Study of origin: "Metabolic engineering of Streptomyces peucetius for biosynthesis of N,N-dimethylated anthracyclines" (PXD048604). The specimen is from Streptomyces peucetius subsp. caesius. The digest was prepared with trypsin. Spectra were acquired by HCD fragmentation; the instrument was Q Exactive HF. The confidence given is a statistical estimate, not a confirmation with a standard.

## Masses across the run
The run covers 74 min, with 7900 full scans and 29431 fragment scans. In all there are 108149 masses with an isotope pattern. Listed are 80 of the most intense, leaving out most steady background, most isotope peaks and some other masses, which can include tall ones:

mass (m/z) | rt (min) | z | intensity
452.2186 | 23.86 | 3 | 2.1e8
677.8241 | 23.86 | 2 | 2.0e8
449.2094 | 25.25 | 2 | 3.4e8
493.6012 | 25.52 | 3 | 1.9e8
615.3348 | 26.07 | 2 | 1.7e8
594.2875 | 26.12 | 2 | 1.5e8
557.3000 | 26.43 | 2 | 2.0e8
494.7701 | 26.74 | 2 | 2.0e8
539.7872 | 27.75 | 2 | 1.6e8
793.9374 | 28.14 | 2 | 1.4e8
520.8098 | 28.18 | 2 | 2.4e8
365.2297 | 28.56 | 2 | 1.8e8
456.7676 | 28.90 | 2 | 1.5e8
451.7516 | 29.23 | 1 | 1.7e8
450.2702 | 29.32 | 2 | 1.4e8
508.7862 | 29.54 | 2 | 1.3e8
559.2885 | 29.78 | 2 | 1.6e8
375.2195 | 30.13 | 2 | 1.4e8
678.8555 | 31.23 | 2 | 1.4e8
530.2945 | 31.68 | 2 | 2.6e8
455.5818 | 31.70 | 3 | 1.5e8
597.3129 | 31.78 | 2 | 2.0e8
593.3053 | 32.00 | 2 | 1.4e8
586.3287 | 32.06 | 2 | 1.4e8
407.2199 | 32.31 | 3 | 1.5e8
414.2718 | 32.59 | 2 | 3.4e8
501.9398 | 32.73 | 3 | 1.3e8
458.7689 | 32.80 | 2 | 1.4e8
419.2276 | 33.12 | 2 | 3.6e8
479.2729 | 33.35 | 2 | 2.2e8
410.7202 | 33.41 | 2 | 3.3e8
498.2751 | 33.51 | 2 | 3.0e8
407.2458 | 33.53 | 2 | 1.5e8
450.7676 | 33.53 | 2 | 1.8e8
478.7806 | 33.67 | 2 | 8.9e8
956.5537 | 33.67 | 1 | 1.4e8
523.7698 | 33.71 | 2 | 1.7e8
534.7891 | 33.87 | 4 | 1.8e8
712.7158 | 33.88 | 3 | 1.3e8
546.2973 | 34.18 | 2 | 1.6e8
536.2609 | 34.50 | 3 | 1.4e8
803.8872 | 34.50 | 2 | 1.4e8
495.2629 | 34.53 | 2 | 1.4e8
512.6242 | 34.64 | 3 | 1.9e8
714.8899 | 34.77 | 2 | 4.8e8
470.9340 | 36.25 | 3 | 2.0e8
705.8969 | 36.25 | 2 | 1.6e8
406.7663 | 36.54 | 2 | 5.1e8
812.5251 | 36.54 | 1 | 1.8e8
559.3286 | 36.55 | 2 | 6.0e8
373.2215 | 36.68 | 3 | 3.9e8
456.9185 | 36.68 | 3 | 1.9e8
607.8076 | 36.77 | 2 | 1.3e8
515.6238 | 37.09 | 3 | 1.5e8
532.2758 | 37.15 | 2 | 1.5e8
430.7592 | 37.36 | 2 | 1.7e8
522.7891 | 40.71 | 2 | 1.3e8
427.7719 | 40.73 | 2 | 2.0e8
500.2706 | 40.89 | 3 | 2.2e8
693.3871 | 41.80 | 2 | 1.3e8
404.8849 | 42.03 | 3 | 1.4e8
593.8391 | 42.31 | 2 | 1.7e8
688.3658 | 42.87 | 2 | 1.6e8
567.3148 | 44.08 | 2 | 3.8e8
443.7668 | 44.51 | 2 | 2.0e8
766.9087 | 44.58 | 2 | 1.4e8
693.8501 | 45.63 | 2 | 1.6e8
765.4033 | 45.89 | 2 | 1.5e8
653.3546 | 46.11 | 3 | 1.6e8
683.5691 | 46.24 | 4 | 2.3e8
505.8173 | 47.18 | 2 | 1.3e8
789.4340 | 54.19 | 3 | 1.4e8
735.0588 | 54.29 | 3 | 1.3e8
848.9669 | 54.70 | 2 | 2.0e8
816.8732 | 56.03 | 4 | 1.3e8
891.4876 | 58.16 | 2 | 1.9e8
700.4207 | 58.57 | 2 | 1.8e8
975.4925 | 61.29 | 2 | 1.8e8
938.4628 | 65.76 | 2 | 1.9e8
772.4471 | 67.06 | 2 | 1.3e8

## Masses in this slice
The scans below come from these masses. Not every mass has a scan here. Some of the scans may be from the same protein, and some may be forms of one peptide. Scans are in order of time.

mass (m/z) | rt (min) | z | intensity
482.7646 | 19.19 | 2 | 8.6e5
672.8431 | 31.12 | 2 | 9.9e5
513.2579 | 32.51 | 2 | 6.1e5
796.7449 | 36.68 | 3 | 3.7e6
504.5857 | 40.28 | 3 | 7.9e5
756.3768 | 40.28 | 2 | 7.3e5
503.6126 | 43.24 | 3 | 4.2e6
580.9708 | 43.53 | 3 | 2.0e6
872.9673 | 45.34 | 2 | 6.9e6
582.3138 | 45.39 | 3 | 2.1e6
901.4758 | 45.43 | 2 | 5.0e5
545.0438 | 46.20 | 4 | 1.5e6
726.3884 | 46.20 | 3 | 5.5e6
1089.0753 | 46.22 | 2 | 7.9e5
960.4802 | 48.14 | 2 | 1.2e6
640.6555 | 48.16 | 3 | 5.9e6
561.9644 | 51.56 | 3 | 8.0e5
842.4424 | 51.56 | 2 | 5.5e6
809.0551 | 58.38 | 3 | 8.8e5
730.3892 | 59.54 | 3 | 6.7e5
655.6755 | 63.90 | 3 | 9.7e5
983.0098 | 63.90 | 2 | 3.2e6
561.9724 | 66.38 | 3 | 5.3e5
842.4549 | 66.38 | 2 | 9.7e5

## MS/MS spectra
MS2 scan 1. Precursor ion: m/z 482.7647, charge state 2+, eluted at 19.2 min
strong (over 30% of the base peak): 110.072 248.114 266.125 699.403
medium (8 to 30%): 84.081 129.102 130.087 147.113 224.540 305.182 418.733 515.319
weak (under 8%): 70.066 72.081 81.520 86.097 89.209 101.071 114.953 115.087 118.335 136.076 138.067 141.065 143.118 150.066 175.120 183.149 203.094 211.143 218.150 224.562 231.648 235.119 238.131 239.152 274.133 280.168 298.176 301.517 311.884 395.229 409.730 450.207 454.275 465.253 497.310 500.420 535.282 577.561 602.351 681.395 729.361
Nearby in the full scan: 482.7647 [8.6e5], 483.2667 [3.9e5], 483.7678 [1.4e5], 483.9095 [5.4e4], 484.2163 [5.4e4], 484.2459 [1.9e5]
Sequence: GAHPSPLSAK - high
Protein: Uracil-DNA glycosylase (ung, A0ABY6I2F4)
Ion assignments:
- H immonium, 110.072
- y7, 699.403
- b3-18, 248.114
- b3, 266.125
- y5, 515.319
- y1-18, 129.102
- y1, 147.113
- y8(2+), 418.733
- K-17 immonium, 84.081
- y1-17, 130.087
- y3, 305.182
- P immonium, 70.066
- y6, 602.351
- L/I immonium, 86.097
- int. PSPL, 395.229
- y2, 218.150
- int. SPL, 298.176
- b5, 450.207
- y8-18(2+), 409.730
- y5-18, 497.310
- int. HP, 235.119
- a3, 238.131
- y7-18, 681.395
- b6(2+), 274.133
- a2, 101.071
- int. PL, 211.143
- int. PL-28, 183.149
- b8-18, 729.361

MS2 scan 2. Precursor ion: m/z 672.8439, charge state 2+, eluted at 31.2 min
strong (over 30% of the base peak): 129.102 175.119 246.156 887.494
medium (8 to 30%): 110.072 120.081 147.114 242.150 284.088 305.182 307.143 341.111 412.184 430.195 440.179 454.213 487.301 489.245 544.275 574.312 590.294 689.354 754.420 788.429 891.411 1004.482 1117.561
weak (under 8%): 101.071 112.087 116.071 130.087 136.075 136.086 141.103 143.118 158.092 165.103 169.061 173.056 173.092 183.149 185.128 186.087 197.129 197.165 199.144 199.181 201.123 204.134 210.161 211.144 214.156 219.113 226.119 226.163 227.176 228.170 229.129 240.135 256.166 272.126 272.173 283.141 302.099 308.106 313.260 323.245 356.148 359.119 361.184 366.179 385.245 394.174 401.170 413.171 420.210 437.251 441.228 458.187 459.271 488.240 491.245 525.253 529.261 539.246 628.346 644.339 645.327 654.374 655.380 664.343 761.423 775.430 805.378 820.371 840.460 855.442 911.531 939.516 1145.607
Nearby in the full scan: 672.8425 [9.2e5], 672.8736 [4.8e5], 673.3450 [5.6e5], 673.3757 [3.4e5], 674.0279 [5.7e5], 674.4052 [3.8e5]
Sequence: no reliable match

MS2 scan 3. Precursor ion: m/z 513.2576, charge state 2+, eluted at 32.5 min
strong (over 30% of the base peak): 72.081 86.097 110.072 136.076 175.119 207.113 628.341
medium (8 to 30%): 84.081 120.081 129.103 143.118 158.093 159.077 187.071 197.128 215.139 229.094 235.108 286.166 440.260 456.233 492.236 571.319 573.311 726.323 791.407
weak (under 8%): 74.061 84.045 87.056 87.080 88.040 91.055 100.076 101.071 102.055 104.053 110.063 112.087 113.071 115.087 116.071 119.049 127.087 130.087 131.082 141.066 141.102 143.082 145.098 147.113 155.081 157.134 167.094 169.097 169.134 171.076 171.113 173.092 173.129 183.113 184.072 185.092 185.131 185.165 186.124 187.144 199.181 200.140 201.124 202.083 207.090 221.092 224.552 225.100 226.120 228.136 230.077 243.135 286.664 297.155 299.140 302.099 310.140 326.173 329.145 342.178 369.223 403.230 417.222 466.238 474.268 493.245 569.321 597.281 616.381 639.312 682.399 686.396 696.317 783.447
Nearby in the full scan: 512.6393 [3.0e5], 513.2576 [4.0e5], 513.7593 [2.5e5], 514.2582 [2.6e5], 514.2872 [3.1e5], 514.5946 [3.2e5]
Sequence: AYYGPALDR - high
Protein: FAD-binding oxidoreductase (OGH68_17030, A0ABY6I7X7)
Ion assignments:
- Y immonium, 136.076
- L/I immonium, 86.097
- a2, 207.113
- y1, 175.119
- y6, 628.341
- y7, 791.407
- y5, 571.319
- y5(2+), 286.166
- b2, 235.108
- y1-17, 158.093
- R-17 immonium, 112.087
- int. PA, 169.097
- int. GP, 155.081
- int. PA-28, 141.102
- D immonium, 88.040
- y4, 474.268
- int. GP-28, 127.087
- int. YG, 221.092
- int. GPA, 226.120
- y3, 403.230
- int. AL-28, 157.134
- int. AL, 185.131

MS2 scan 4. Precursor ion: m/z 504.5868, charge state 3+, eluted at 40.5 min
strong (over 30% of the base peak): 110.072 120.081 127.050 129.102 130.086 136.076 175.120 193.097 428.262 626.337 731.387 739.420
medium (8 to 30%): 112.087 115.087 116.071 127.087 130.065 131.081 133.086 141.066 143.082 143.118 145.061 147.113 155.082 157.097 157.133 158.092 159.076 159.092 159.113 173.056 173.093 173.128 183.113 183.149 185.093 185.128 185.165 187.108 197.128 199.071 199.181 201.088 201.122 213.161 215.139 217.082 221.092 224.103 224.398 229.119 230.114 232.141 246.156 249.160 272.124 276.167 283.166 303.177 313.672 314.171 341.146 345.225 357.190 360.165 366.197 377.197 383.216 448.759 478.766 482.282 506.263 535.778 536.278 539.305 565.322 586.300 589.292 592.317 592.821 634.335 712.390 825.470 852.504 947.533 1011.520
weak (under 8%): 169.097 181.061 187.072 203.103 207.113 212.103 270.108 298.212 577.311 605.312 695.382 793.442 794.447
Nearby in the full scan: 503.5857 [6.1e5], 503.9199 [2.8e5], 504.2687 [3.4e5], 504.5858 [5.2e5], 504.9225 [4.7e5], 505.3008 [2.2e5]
Sequence: GDESAAELLSGVHAR - high
Ion assignments:
- y6, 626.337
- y1, 175.120
- y7, 739.420
- H immonium, 110.072
- b2, 173.056
- y5, 539.305
- y8, 852.504
- int. AEL, 314.171
- y3, 383.216
- y1-17, 158.092
- a2, 145.061
- y4, 482.282
- y2, 246.156
- int. SAA, 230.114
- int. AAE, 272.124
- R-17 immonium, 112.087
- y6(2+), 313.672
- int. SAA-18, 212.103

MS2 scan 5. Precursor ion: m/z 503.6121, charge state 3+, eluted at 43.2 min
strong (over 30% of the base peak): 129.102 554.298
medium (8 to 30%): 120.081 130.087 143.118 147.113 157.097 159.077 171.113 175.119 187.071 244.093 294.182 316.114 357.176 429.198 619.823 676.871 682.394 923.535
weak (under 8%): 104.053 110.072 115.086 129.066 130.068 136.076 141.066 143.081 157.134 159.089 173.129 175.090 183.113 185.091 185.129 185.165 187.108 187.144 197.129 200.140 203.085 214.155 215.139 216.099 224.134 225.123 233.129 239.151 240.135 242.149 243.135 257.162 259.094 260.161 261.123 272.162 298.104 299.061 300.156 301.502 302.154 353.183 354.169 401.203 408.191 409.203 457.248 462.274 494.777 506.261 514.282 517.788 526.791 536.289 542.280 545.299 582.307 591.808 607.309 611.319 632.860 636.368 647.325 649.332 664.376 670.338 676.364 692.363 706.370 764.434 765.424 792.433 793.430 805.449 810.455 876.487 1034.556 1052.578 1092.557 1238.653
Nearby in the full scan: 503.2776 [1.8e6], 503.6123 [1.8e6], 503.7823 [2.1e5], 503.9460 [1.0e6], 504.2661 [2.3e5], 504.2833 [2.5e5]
Sequence: GVLGEELQKPYFK with an M+1 precursor - high
Protein: Uracil-DNA glycosylase (ung, A0ABY6I2F4)
Ion assignments:
- a2, 129.102
- y4, 554.298
- int. GE, 187.071
- b2, 157.097
- y1, 147.113
- y2, 294.182
- int. GEE, 316.114
- y10(2+), 619.823
- F immonium, 120.081
- int. LG, 171.113
- y5, 682.394
- y1-17, 130.087
- int. LG-28, 143.118
- int. LGEE, 429.198
- y7, 923.535
- y11(2+) iso1, 676.871
- int. GE-28, 159.077
- y11(2+), 676.364
- y6, 810.455
- int. PY, 261.123
- y6-17, 793.430
- int. LGE, 300.156
- int. LQ, 242.149
- b10-17(2+), 517.788
- y8, 1052.578
- int. EL-28, 215.139
- Y immonium, 136.076
- int. PYF, 408.191
- y4-18, 536.289
- int. EL-18, 225.123
- int. EE, 259.094
- y8(2+), 526.791
- int. PY-28, 233.129
- y9-18(2+), 582.307
- y3, 457.248
- y7(2+), 462.274
- int. QK, 257.162
- y10-17(2+), 611.319
- b10-17, 1034.556
- int. EL, 243.135
- int. GEE-18, 298.104
- y10, 1238.653
- int. LQ-28, 214.155

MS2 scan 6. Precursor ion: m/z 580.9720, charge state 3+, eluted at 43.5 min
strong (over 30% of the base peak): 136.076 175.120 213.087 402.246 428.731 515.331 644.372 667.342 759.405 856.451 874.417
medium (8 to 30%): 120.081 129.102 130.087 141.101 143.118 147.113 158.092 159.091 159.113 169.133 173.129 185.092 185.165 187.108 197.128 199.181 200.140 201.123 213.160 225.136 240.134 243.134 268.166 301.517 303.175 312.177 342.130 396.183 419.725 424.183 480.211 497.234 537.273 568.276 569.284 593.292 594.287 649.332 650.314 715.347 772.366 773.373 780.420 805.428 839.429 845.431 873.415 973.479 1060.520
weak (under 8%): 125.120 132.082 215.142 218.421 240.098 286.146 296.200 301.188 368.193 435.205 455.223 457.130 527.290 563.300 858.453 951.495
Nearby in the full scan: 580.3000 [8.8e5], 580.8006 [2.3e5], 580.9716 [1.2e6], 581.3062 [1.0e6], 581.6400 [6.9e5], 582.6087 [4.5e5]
Sequence: (cam)-MVGQELGLPDEIVQR - low; alternatively MVGQE(cam)LGLPDEIVQR - very low; alternatively M(cam)VGQELGLPDEIVQR - very low
Protein: GMP synthase [glutamine-hydrolyzing] (guaA, A0ABY6IA81), if the peptide is right
Ion assignments, assuming the first:
- y7, 856.451
- y1, 175.120
- y6, 759.405
- y5, 644.372
- y7(2+), 428.731
- y4, 515.331
- y3, 402.246
- int. PDE, 342.130
- y2, 303.175
- b7, 772.366
- y1-17, 158.092
- b6, 715.347
- y7-18(2+), 419.725
- int. GLP, 268.166
- y7-17, 839.429

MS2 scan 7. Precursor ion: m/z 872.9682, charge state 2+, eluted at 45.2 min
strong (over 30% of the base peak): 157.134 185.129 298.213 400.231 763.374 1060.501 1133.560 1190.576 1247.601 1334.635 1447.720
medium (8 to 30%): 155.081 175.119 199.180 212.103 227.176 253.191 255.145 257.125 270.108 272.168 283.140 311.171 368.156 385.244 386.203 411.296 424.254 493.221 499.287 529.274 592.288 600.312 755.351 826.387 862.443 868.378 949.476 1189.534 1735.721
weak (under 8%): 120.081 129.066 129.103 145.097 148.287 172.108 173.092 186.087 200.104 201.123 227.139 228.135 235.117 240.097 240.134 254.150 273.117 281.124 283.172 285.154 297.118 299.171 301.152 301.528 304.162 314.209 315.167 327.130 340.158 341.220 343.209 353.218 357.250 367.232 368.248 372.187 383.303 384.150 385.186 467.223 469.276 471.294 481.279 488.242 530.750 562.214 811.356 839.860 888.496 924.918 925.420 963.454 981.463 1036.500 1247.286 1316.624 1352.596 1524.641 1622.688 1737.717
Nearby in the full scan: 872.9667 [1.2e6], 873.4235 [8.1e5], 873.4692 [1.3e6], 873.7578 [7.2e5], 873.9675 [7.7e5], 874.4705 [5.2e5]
Sequence: AIILSGGPSSVYAEGAPR - high
Protein: GMP synthase [glutamine-hydrolyzing] (guaA, A0ABY6IA81)
Ion assignments:
- b2, 185.129
- y14, 1334.635
- b3, 298.213
- y13, 1247.601
- y11, 1133.560
- y12, 1190.576
- a2, 157.134
- y15, 1447.720
- y4, 400.231
- y7, 763.374
- y2, 272.168
- y8, 862.443
- int. II-28, 199.180
- y6, 600.312
- y9, 949.476
- int. II, 227.176
- y1, 175.119
- y5, 529.274
- int. GP, 155.081
- b4, 411.296
- y2-17, 255.145
- int. GGP, 212.103
- int. LS, 201.123
- y14-18, 1316.624
- int. ILS, 314.209
- y3, 343.209
- y10, 1036.500
- int. LSGG, 315.167
- int. GA, 129.066
- a4, 383.303

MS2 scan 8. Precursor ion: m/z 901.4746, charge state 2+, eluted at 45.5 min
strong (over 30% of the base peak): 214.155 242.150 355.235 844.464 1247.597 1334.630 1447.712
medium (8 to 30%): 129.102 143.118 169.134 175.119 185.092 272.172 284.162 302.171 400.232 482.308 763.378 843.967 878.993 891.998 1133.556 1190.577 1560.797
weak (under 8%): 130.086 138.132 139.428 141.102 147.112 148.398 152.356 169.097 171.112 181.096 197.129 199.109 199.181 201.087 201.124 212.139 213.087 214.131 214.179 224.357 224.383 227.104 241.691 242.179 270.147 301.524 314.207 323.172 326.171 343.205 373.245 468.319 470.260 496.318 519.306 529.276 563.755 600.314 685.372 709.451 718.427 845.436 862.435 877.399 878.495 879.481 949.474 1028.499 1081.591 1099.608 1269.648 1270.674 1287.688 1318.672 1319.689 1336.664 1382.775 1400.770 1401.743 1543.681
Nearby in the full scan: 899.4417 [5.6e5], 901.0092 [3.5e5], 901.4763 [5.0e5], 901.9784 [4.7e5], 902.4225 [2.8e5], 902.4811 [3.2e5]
Against scan 7, the neutral mass is about 57.01 Da heavier. Recurring here: scan 7's y7, y8, y9, y11, y12, y13, y14 and y15. Moved by the same mass: scan 7's b3 to 355.235, b4 to 468.319.
Sequence: (cam)-AIILSGGPSSVYAEGAPR - medium
Protein: GMP synthase [glutamine-hydrolyzing] (guaA, A0ABY6IA81), if the peptide is right
Ion assignments:
- a2, 214.155
- b2, 242.150
- b3, 355.235
- y14, 1334.630
- y13, 1247.597
- y15, 1447.712
- y11, 1133.556
- y12, 1190.577
- y4, 400.232
- y16, 1560.797
- y2, 272.172
- y1, 175.119
- int. PS, 185.092
- y7, 763.378
- y8, 862.435
- b4, 468.319
- y6, 600.314
- y9, 949.474
- int. AP, 169.097
- int. AP-28, 141.102
- int. ILS, 314.207
- int. LS, 201.124
- y3, 343.205
- y5, 529.276
- int. AE, 201.087

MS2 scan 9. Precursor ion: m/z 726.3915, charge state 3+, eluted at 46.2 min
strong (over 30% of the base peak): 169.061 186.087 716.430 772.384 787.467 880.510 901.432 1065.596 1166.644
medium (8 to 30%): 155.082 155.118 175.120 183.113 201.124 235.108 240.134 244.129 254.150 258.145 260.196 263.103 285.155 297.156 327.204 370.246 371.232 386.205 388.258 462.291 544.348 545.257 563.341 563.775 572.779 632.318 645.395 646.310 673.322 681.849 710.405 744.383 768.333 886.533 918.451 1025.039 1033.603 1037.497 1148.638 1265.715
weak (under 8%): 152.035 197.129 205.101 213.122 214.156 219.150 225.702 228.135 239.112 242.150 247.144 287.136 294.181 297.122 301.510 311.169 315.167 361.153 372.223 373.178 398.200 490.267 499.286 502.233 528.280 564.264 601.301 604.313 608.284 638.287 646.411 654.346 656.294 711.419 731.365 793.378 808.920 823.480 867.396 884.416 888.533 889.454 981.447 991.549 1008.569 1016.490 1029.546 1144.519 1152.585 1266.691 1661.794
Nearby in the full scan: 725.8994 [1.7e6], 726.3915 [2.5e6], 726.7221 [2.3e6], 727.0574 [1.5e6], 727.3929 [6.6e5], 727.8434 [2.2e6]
Sequence: KGETEQVEKDFVAATGVQLK - high
Protein: GMP synthase [glutamine-hydrolyzing] (guaA, A0ABY6IA81)
Ion assignments:
- y8, 787.467
- b8, 901.432
- y7, 716.430
- b7, 772.384
- y6, 645.395
- b10(2+), 572.779
- y9, 886.533
- int. TGV-18, 240.134
- int. GVQ, 285.155
- b6, 673.322
- y2, 260.196
- y11, 1148.638
- y5, 544.348
- y3, 388.258
- int. TGVQ, 386.205
- y3-18, 370.246
- b11(2+), 646.310
- y3-17, 371.232
- b10-18(2+), 563.775
- int. TGV, 258.145
- b5, 545.257
- y10, 1033.603
- b3-18, 297.156
- y19(2+), 1025.039
- int. AAT, 244.129
- b6-17, 656.294
- b8-17, 884.416
- b3, 315.167
- int. KDFV, 490.267
- int. VAA, 242.150
- b4-18, 398.200
- b13(2+), 731.365
- b10-17(2+), 564.264

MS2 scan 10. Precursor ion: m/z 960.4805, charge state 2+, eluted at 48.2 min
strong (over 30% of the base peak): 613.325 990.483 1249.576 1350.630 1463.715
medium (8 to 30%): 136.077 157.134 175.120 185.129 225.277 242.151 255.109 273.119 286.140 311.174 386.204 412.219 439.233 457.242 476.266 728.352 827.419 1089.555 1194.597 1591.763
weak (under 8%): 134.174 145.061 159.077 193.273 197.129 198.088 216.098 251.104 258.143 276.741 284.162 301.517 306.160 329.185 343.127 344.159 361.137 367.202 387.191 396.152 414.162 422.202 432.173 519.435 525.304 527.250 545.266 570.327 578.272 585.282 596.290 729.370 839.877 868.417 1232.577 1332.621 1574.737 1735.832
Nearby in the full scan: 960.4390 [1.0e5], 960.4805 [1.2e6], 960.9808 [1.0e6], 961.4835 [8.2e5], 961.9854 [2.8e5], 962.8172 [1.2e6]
Sequence: AIGSQLTC(cam)VYVDHGLMR - high
Protein: GMP synthase [glutamine-hydrolyzing] (guaA, A0ABY6IA81)
Ion assignments:
- y5, 613.325
- y11, 1350.630
- y8, 990.483
- y10, 1249.576
- y12, 1463.715
- a2, 157.134
- y6, 728.352
- y9, 1089.555
- b2, 185.129
- y7, 827.419
- int. GSQ, 273.119
- b5, 457.242
- b3, 242.151
- y4, 476.266
- y1, 175.120
- int. IGSQ, 386.204
- b5-18, 439.233
- int. GSQ-18, 255.109
- b4-18, 311.174
- Y immonium, 136.077
- y13, 1591.763
- b4, 329.185
- int. IGS, 258.143
- int. SQ, 216.098
- y11-18, 1332.621
- y15, 1735.832
- b6, 570.327
- y15(2+), 868.417
- int. GS, 145.061
- y13-17, 1574.737
- y2, 306.160
- int. SQ-18, 198.088

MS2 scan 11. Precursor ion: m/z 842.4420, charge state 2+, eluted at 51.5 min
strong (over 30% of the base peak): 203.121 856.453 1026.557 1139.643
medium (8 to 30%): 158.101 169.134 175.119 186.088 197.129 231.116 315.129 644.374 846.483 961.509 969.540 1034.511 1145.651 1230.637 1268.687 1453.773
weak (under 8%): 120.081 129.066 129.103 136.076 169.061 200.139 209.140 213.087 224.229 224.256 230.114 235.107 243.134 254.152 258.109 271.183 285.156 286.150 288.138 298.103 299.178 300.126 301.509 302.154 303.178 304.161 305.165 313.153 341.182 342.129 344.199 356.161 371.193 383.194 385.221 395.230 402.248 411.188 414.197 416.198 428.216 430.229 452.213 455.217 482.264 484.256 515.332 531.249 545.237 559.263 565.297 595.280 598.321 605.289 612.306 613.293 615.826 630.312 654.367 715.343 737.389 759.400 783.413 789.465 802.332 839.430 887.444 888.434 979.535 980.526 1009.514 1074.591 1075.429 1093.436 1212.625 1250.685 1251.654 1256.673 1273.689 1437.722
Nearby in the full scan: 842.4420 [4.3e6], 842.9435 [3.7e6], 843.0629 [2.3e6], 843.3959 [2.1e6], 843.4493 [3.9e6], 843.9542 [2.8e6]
Sequence: MVGQELGLPDEIVQR - high
Protein: GMP synthase [glutamine-hydrolyzing] (guaA, A0ABY6IA81)
Ion assignments:
- y7, 856.453
- y9, 1026.557
- a2, 203.121
- y10, 1139.643
- y5, 644.374
- int. GQ, 186.088
- b2, 231.116
- y11, 1268.687
- y8, 969.540
- y1, 175.119
- y13, 1453.773
- int. GQE, 315.129
- y4, 515.332
- y3, 402.248
- y2, 303.178
- int. VGQ, 285.156
- int. QE, 258.109
- int. EL, 243.134
- y7-17, 839.430
- b5, 545.237
- int. GQEL, 428.216
- int. VGQE, 414.197
- y11-18, 1250.685
- y6, 759.400
- int. LPDE, 455.217
- b4, 416.198
- b3, 288.138
- y3-17, 385.221
- y2-17, 286.150
- y11-17, 1251.654
- int. QE-28, 230.114
- int. QEL, 371.193
- int. PDE, 342.129
- int. PD, 213.087
- int. GLPD, 383.194
- b7, 715.343

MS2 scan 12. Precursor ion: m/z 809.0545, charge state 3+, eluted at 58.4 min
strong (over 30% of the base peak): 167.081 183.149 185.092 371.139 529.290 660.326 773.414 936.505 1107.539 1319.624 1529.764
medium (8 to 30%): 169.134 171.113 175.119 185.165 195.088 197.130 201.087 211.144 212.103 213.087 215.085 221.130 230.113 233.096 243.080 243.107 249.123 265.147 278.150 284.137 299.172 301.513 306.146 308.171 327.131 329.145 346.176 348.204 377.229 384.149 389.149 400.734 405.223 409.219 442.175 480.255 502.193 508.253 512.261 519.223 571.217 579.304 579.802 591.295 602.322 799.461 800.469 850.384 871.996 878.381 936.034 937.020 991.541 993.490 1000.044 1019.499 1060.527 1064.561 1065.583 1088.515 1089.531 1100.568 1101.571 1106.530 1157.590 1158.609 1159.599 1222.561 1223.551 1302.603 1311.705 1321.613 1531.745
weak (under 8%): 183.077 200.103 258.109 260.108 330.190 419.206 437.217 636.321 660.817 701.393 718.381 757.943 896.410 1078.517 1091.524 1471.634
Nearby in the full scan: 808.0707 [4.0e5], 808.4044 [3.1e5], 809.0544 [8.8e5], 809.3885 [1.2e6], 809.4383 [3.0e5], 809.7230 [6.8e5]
Sequence: EMQAELGHPIPDNGYLMPWAR - medium; alternatively EMQAELGHPLPDNGYLMPWAR - very low
Protein: Uracil-DNA glycosylase (ung, A0ABY6I2F4)
Ion assignments, assuming the first:
- y4, 529.290
- y6, 773.414
- y11, 1319.624
- b3-18, 371.139
- y5, 660.326
- y13, 1529.764
- int. PD-28, 185.092
- int. PI-28, 183.149
- y9, 1107.539
- y1, 175.119
- a2, 233.096
- y8, 993.490
- b4-18, 442.175
- b2-18, 243.080
- y4(2+), 265.147
- b10-18, 1088.515
- int. LGH, 308.171
- y4-17, 512.261
- int. PDN, 327.131
- y10, 1222.561
- int. PD, 213.087
- b5-18, 571.217
- int. PI, 211.144
- int. LG, 171.113
- int. AE, 201.087
- b8-18, 878.381
- int. QAE, 329.145
- int. HPI, 348.204
- b10, 1106.530
- int. GH, 195.088
- b3, 389.149
- int. PDNG, 384.149
- int. PW, 284.137
- int. LGHP, 405.223
- y11-17, 1302.603
- int. AE-18, 183.077
- int. QA, 200.103
- int. MQ, 260.108
- int. ELGH, 437.217

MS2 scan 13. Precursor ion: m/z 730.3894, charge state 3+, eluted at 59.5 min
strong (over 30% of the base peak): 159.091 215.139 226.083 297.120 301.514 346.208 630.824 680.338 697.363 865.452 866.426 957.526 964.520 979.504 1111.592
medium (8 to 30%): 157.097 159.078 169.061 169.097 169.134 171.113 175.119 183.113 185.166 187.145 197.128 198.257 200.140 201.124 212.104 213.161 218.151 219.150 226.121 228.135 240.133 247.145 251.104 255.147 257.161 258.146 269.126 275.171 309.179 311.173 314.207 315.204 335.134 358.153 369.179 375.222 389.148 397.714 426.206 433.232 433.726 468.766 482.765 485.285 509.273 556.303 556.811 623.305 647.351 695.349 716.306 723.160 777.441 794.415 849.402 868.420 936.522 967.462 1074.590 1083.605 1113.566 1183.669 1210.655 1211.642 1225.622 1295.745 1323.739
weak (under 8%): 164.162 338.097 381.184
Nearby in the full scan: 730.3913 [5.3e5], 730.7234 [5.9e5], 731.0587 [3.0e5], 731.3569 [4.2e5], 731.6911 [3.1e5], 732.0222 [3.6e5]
Sequence: AVASRPDPAVFVLWGNYAQK - high
Protein: Uracil-DNA glycosylase (ung, A0ABY6I2F4)
Ion assignments:
- b10, 964.520
- y7, 866.426
- b7, 697.363
- y6, 680.338
- b9, 865.452
- y8, 979.504
- b11, 1111.592
- W immonium, 159.091
- y3, 346.208
- y2-17, 258.146
- int. VF-28, 219.150
- b10(2+), 482.765
- int. PA, 169.097
- b13, 1323.739
- b12, 1210.655
- int. VF, 247.145
- y7-17, 849.402
- y4, 509.273
- a10, 936.522
- b8, 794.415
- int. GNY, 335.134
- int. VL-28, 185.166
- b9(2+), 433.232
- y2, 275.171
- y5, 623.305
- b2, 171.113
- b8(2+), 397.714
- b5, 485.285
- int. AS, 159.078
- y10, 1225.622
- int. VL, 213.161
- a13, 1295.745
- b4-18, 311.173
- int. WGN, 358.153
- b11(2+), 556.303
- y2-18, 257.161

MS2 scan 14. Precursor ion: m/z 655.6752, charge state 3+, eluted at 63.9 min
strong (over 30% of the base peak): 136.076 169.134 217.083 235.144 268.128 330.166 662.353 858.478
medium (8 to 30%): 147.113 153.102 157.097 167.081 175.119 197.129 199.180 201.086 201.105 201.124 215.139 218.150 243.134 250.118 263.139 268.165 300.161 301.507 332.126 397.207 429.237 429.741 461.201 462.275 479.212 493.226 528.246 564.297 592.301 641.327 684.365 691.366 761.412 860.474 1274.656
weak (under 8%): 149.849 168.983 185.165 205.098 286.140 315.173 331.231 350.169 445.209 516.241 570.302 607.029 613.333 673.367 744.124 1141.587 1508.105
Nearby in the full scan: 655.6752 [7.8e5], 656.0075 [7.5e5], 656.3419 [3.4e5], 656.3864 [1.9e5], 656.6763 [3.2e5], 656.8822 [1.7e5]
Sequence: VYSEIVPSTMPVAEMLAK - high
Protein: GMP synthase [glutamine-hydrolyzing] (guaA, A0ABY6IA81)
Ion assignments:
- y8, 858.478
- Y immonium, 136.076
- y6, 662.353
- a2, 235.144
- int. VP-28, 169.134
- int. SEI, 330.166
- int. SE, 217.083
- int. PST-18, 268.128
- int. PVAE, 397.207
- int. VP, 197.129
- y7, 761.412
- y8(2+), 429.741
- int. PVA, 268.165
- y4, 462.275
- b2, 263.139
- b4, 479.212
- b5, 592.301
- int. AEM, 332.126
- int. YSEI, 493.226
- int. EI, 243.134
- y2, 218.150
- y2-17, 201.124
- y1, 147.113
- int. SEIV, 429.237
- int. EI-28, 215.139
- b6, 691.366
- int. PVAEM, 528.246
- int. AE, 201.086
- y12, 1274.656
- b4-18, 461.201
- b3, 350.169
- b6-18, 673.367
- int. PST, 286.140
- y3, 331.231
- int. AEML, 445.209

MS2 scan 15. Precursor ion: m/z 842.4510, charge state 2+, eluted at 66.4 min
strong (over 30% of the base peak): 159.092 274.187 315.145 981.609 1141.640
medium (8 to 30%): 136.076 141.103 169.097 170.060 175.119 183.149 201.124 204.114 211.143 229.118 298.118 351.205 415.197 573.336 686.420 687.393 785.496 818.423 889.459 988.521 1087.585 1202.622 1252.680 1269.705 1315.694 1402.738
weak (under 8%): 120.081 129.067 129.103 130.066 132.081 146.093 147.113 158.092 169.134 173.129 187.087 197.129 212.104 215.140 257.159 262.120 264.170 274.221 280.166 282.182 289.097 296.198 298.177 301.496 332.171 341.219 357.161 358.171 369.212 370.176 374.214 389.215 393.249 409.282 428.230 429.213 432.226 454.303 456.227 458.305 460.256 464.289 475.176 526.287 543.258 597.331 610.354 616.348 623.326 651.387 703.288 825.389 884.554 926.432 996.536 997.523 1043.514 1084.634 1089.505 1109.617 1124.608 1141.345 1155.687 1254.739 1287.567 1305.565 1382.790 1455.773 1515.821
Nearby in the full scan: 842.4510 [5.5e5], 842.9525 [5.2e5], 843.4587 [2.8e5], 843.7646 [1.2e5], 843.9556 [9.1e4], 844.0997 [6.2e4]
Sequence: DIWQC(cam)PVVLLADVR - high
Protein: GMP synthase [glutamine-hydrolyzing] (guaA, A0ABY6IA81)
Ion assignments:
- y9, 981.609
- W immonium, 159.092
- y2, 274.187
- y10, 1141.640
- int. WQ, 315.145
- a2, 201.124
- y1, 175.119
- y11, 1269.705
- y6, 686.420
- y11-17, 1252.680
- y7, 785.496
- b2, 229.118
- y5, 573.336
- b3, 415.197
- y4, 460.256
- int. PV, 197.129
- int. QC(cam), 289.097
- b4, 543.258
- int. WQC(cam), 475.176
- int. PVV, 296.198
- b5, 703.288
- int. PV-28, 169.134
- int. C(cam)PVV, 456.227
- int. C(cam)PV, 357.161
- y7(2+), 393.249
- y8, 884.554
- int. PVVL, 409.282
- y3, 389.215
- y1-17, 158.092
- y10-17, 1124.608
- y12, 1455.773
- y2-17, 257.159
- int. IWQ, 428.230

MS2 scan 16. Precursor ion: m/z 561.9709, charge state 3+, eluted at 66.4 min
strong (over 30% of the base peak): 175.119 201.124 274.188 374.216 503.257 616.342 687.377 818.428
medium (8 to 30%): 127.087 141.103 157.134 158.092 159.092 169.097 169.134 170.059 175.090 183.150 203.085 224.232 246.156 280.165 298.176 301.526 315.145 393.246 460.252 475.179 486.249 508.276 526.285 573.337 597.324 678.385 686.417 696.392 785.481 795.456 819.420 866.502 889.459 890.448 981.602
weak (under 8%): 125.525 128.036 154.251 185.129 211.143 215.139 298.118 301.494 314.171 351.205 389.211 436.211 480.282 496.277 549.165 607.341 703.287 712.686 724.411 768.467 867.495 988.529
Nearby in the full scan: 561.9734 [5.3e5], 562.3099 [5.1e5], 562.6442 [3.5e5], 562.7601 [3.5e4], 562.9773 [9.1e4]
Same neutral mass as scan 15, in a different charge state and at about the same time. Shared peaks include that scan's y2, y3, y4, y5, y6, y7, y7(2+) and y9.
Sequence: DIWQC(cam)PVVLLADVR - high
Protein: GMP synthase [glutamine-hydrolyzing] (guaA, A0ABY6IA81)
Ion assignments:
- y2, 274.188
- a2, 201.124
- y1, 175.119
- y5, 573.337
- W immonium, 159.092
- y6, 686.417
- y7, 785.481
- y4, 460.252
- y1-17, 158.092
- y7(2+), 393.246
- y9, 981.602
- b5, 703.287
- y7-17, 768.467
- y3, 389.211
Likely interfering peptide: APLSIDVVAMALEQAR, 3+, precursor 561.97. Ions: b2 169.097, y2 246.156, y3 374.216, y4 503.257, b6 597.324, y5 616.342, y6 687.377, b7 696.392, b8 795.456, b9 866.502, y8 889.459, y9 988.529

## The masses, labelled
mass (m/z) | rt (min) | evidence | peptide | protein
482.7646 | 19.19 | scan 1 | GAHPSPLSAK | ung
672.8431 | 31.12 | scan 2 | unlabelled | -
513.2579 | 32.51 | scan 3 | AYYGPALDR | FAD-binding oxidoreductase (A0ABY6I7X7)
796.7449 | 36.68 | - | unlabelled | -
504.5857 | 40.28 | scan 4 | GDESAAELLSGVHAR | -
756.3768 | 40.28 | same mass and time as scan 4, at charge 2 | GDESAAELLSGVHAR | -
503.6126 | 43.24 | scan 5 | GVLGEELQKPYFK with an M+1 precursor | ung
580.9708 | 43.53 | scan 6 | (cam)-MVGQELGLPDEIVQR (uncertain) | guaA, if the peptide is right
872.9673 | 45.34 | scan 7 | AIILSGGPSSVYAEGAPR | guaA
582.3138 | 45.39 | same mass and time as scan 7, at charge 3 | AIILSGGPSSVYAEGAPR | guaA
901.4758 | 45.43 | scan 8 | (cam)-AIILSGGPSSVYAEGAPR (uncertain) | guaA, if the peptide is right
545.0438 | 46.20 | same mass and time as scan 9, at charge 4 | KGETEQVEKDFVAATGVQLK | guaA
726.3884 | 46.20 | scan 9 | KGETEQVEKDFVAATGVQLK | guaA
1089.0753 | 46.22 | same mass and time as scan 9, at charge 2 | KGETEQVEKDFVAATGVQLK | guaA
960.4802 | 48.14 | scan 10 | AIGSQLTC(cam)VYVDHGLMR | guaA
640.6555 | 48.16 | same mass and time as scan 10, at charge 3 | AIGSQLTC(cam)VYVDHGLMR | guaA
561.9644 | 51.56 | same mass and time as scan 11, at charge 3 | MVGQELGLPDEIVQR | guaA
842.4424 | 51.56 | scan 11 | MVGQELGLPDEIVQR | guaA
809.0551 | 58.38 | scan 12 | EMQAELGHPIPDNGYLMPWAR (I or L uncertain) | ung
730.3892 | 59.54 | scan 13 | AVASRPDPAVFVLWGNYAQK | ung
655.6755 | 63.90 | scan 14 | VYSEIVPSTMPVAEMLAK | guaA
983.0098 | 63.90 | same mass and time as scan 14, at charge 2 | VYSEIVPSTMPVAEMLAK | guaA
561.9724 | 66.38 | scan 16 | DIWQC(cam)PVVLLADVR | guaA
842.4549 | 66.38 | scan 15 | DIWQC(cam)PVVLLADVR | guaA

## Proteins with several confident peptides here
- Scans 1, 5, 12 and 13: 4 peptides of Uracil-DNA glycosylase (ung, A0ABY6I2F4). These scans cover residues 13-25, 98-118, 153-172 and 187-196 of its 227 residues.
- Scans 7, 9, 10, 11, 14, 15 and 16: 6 peptides of GMP synthase [glutamine-hydrolyzing] (guaA, A0ABY6IA81). These scans cover residues 34-51, 55-72, 245-281, 386-400 and 443-456 of its 526 residues. Scans 6 and 8 may belong here too.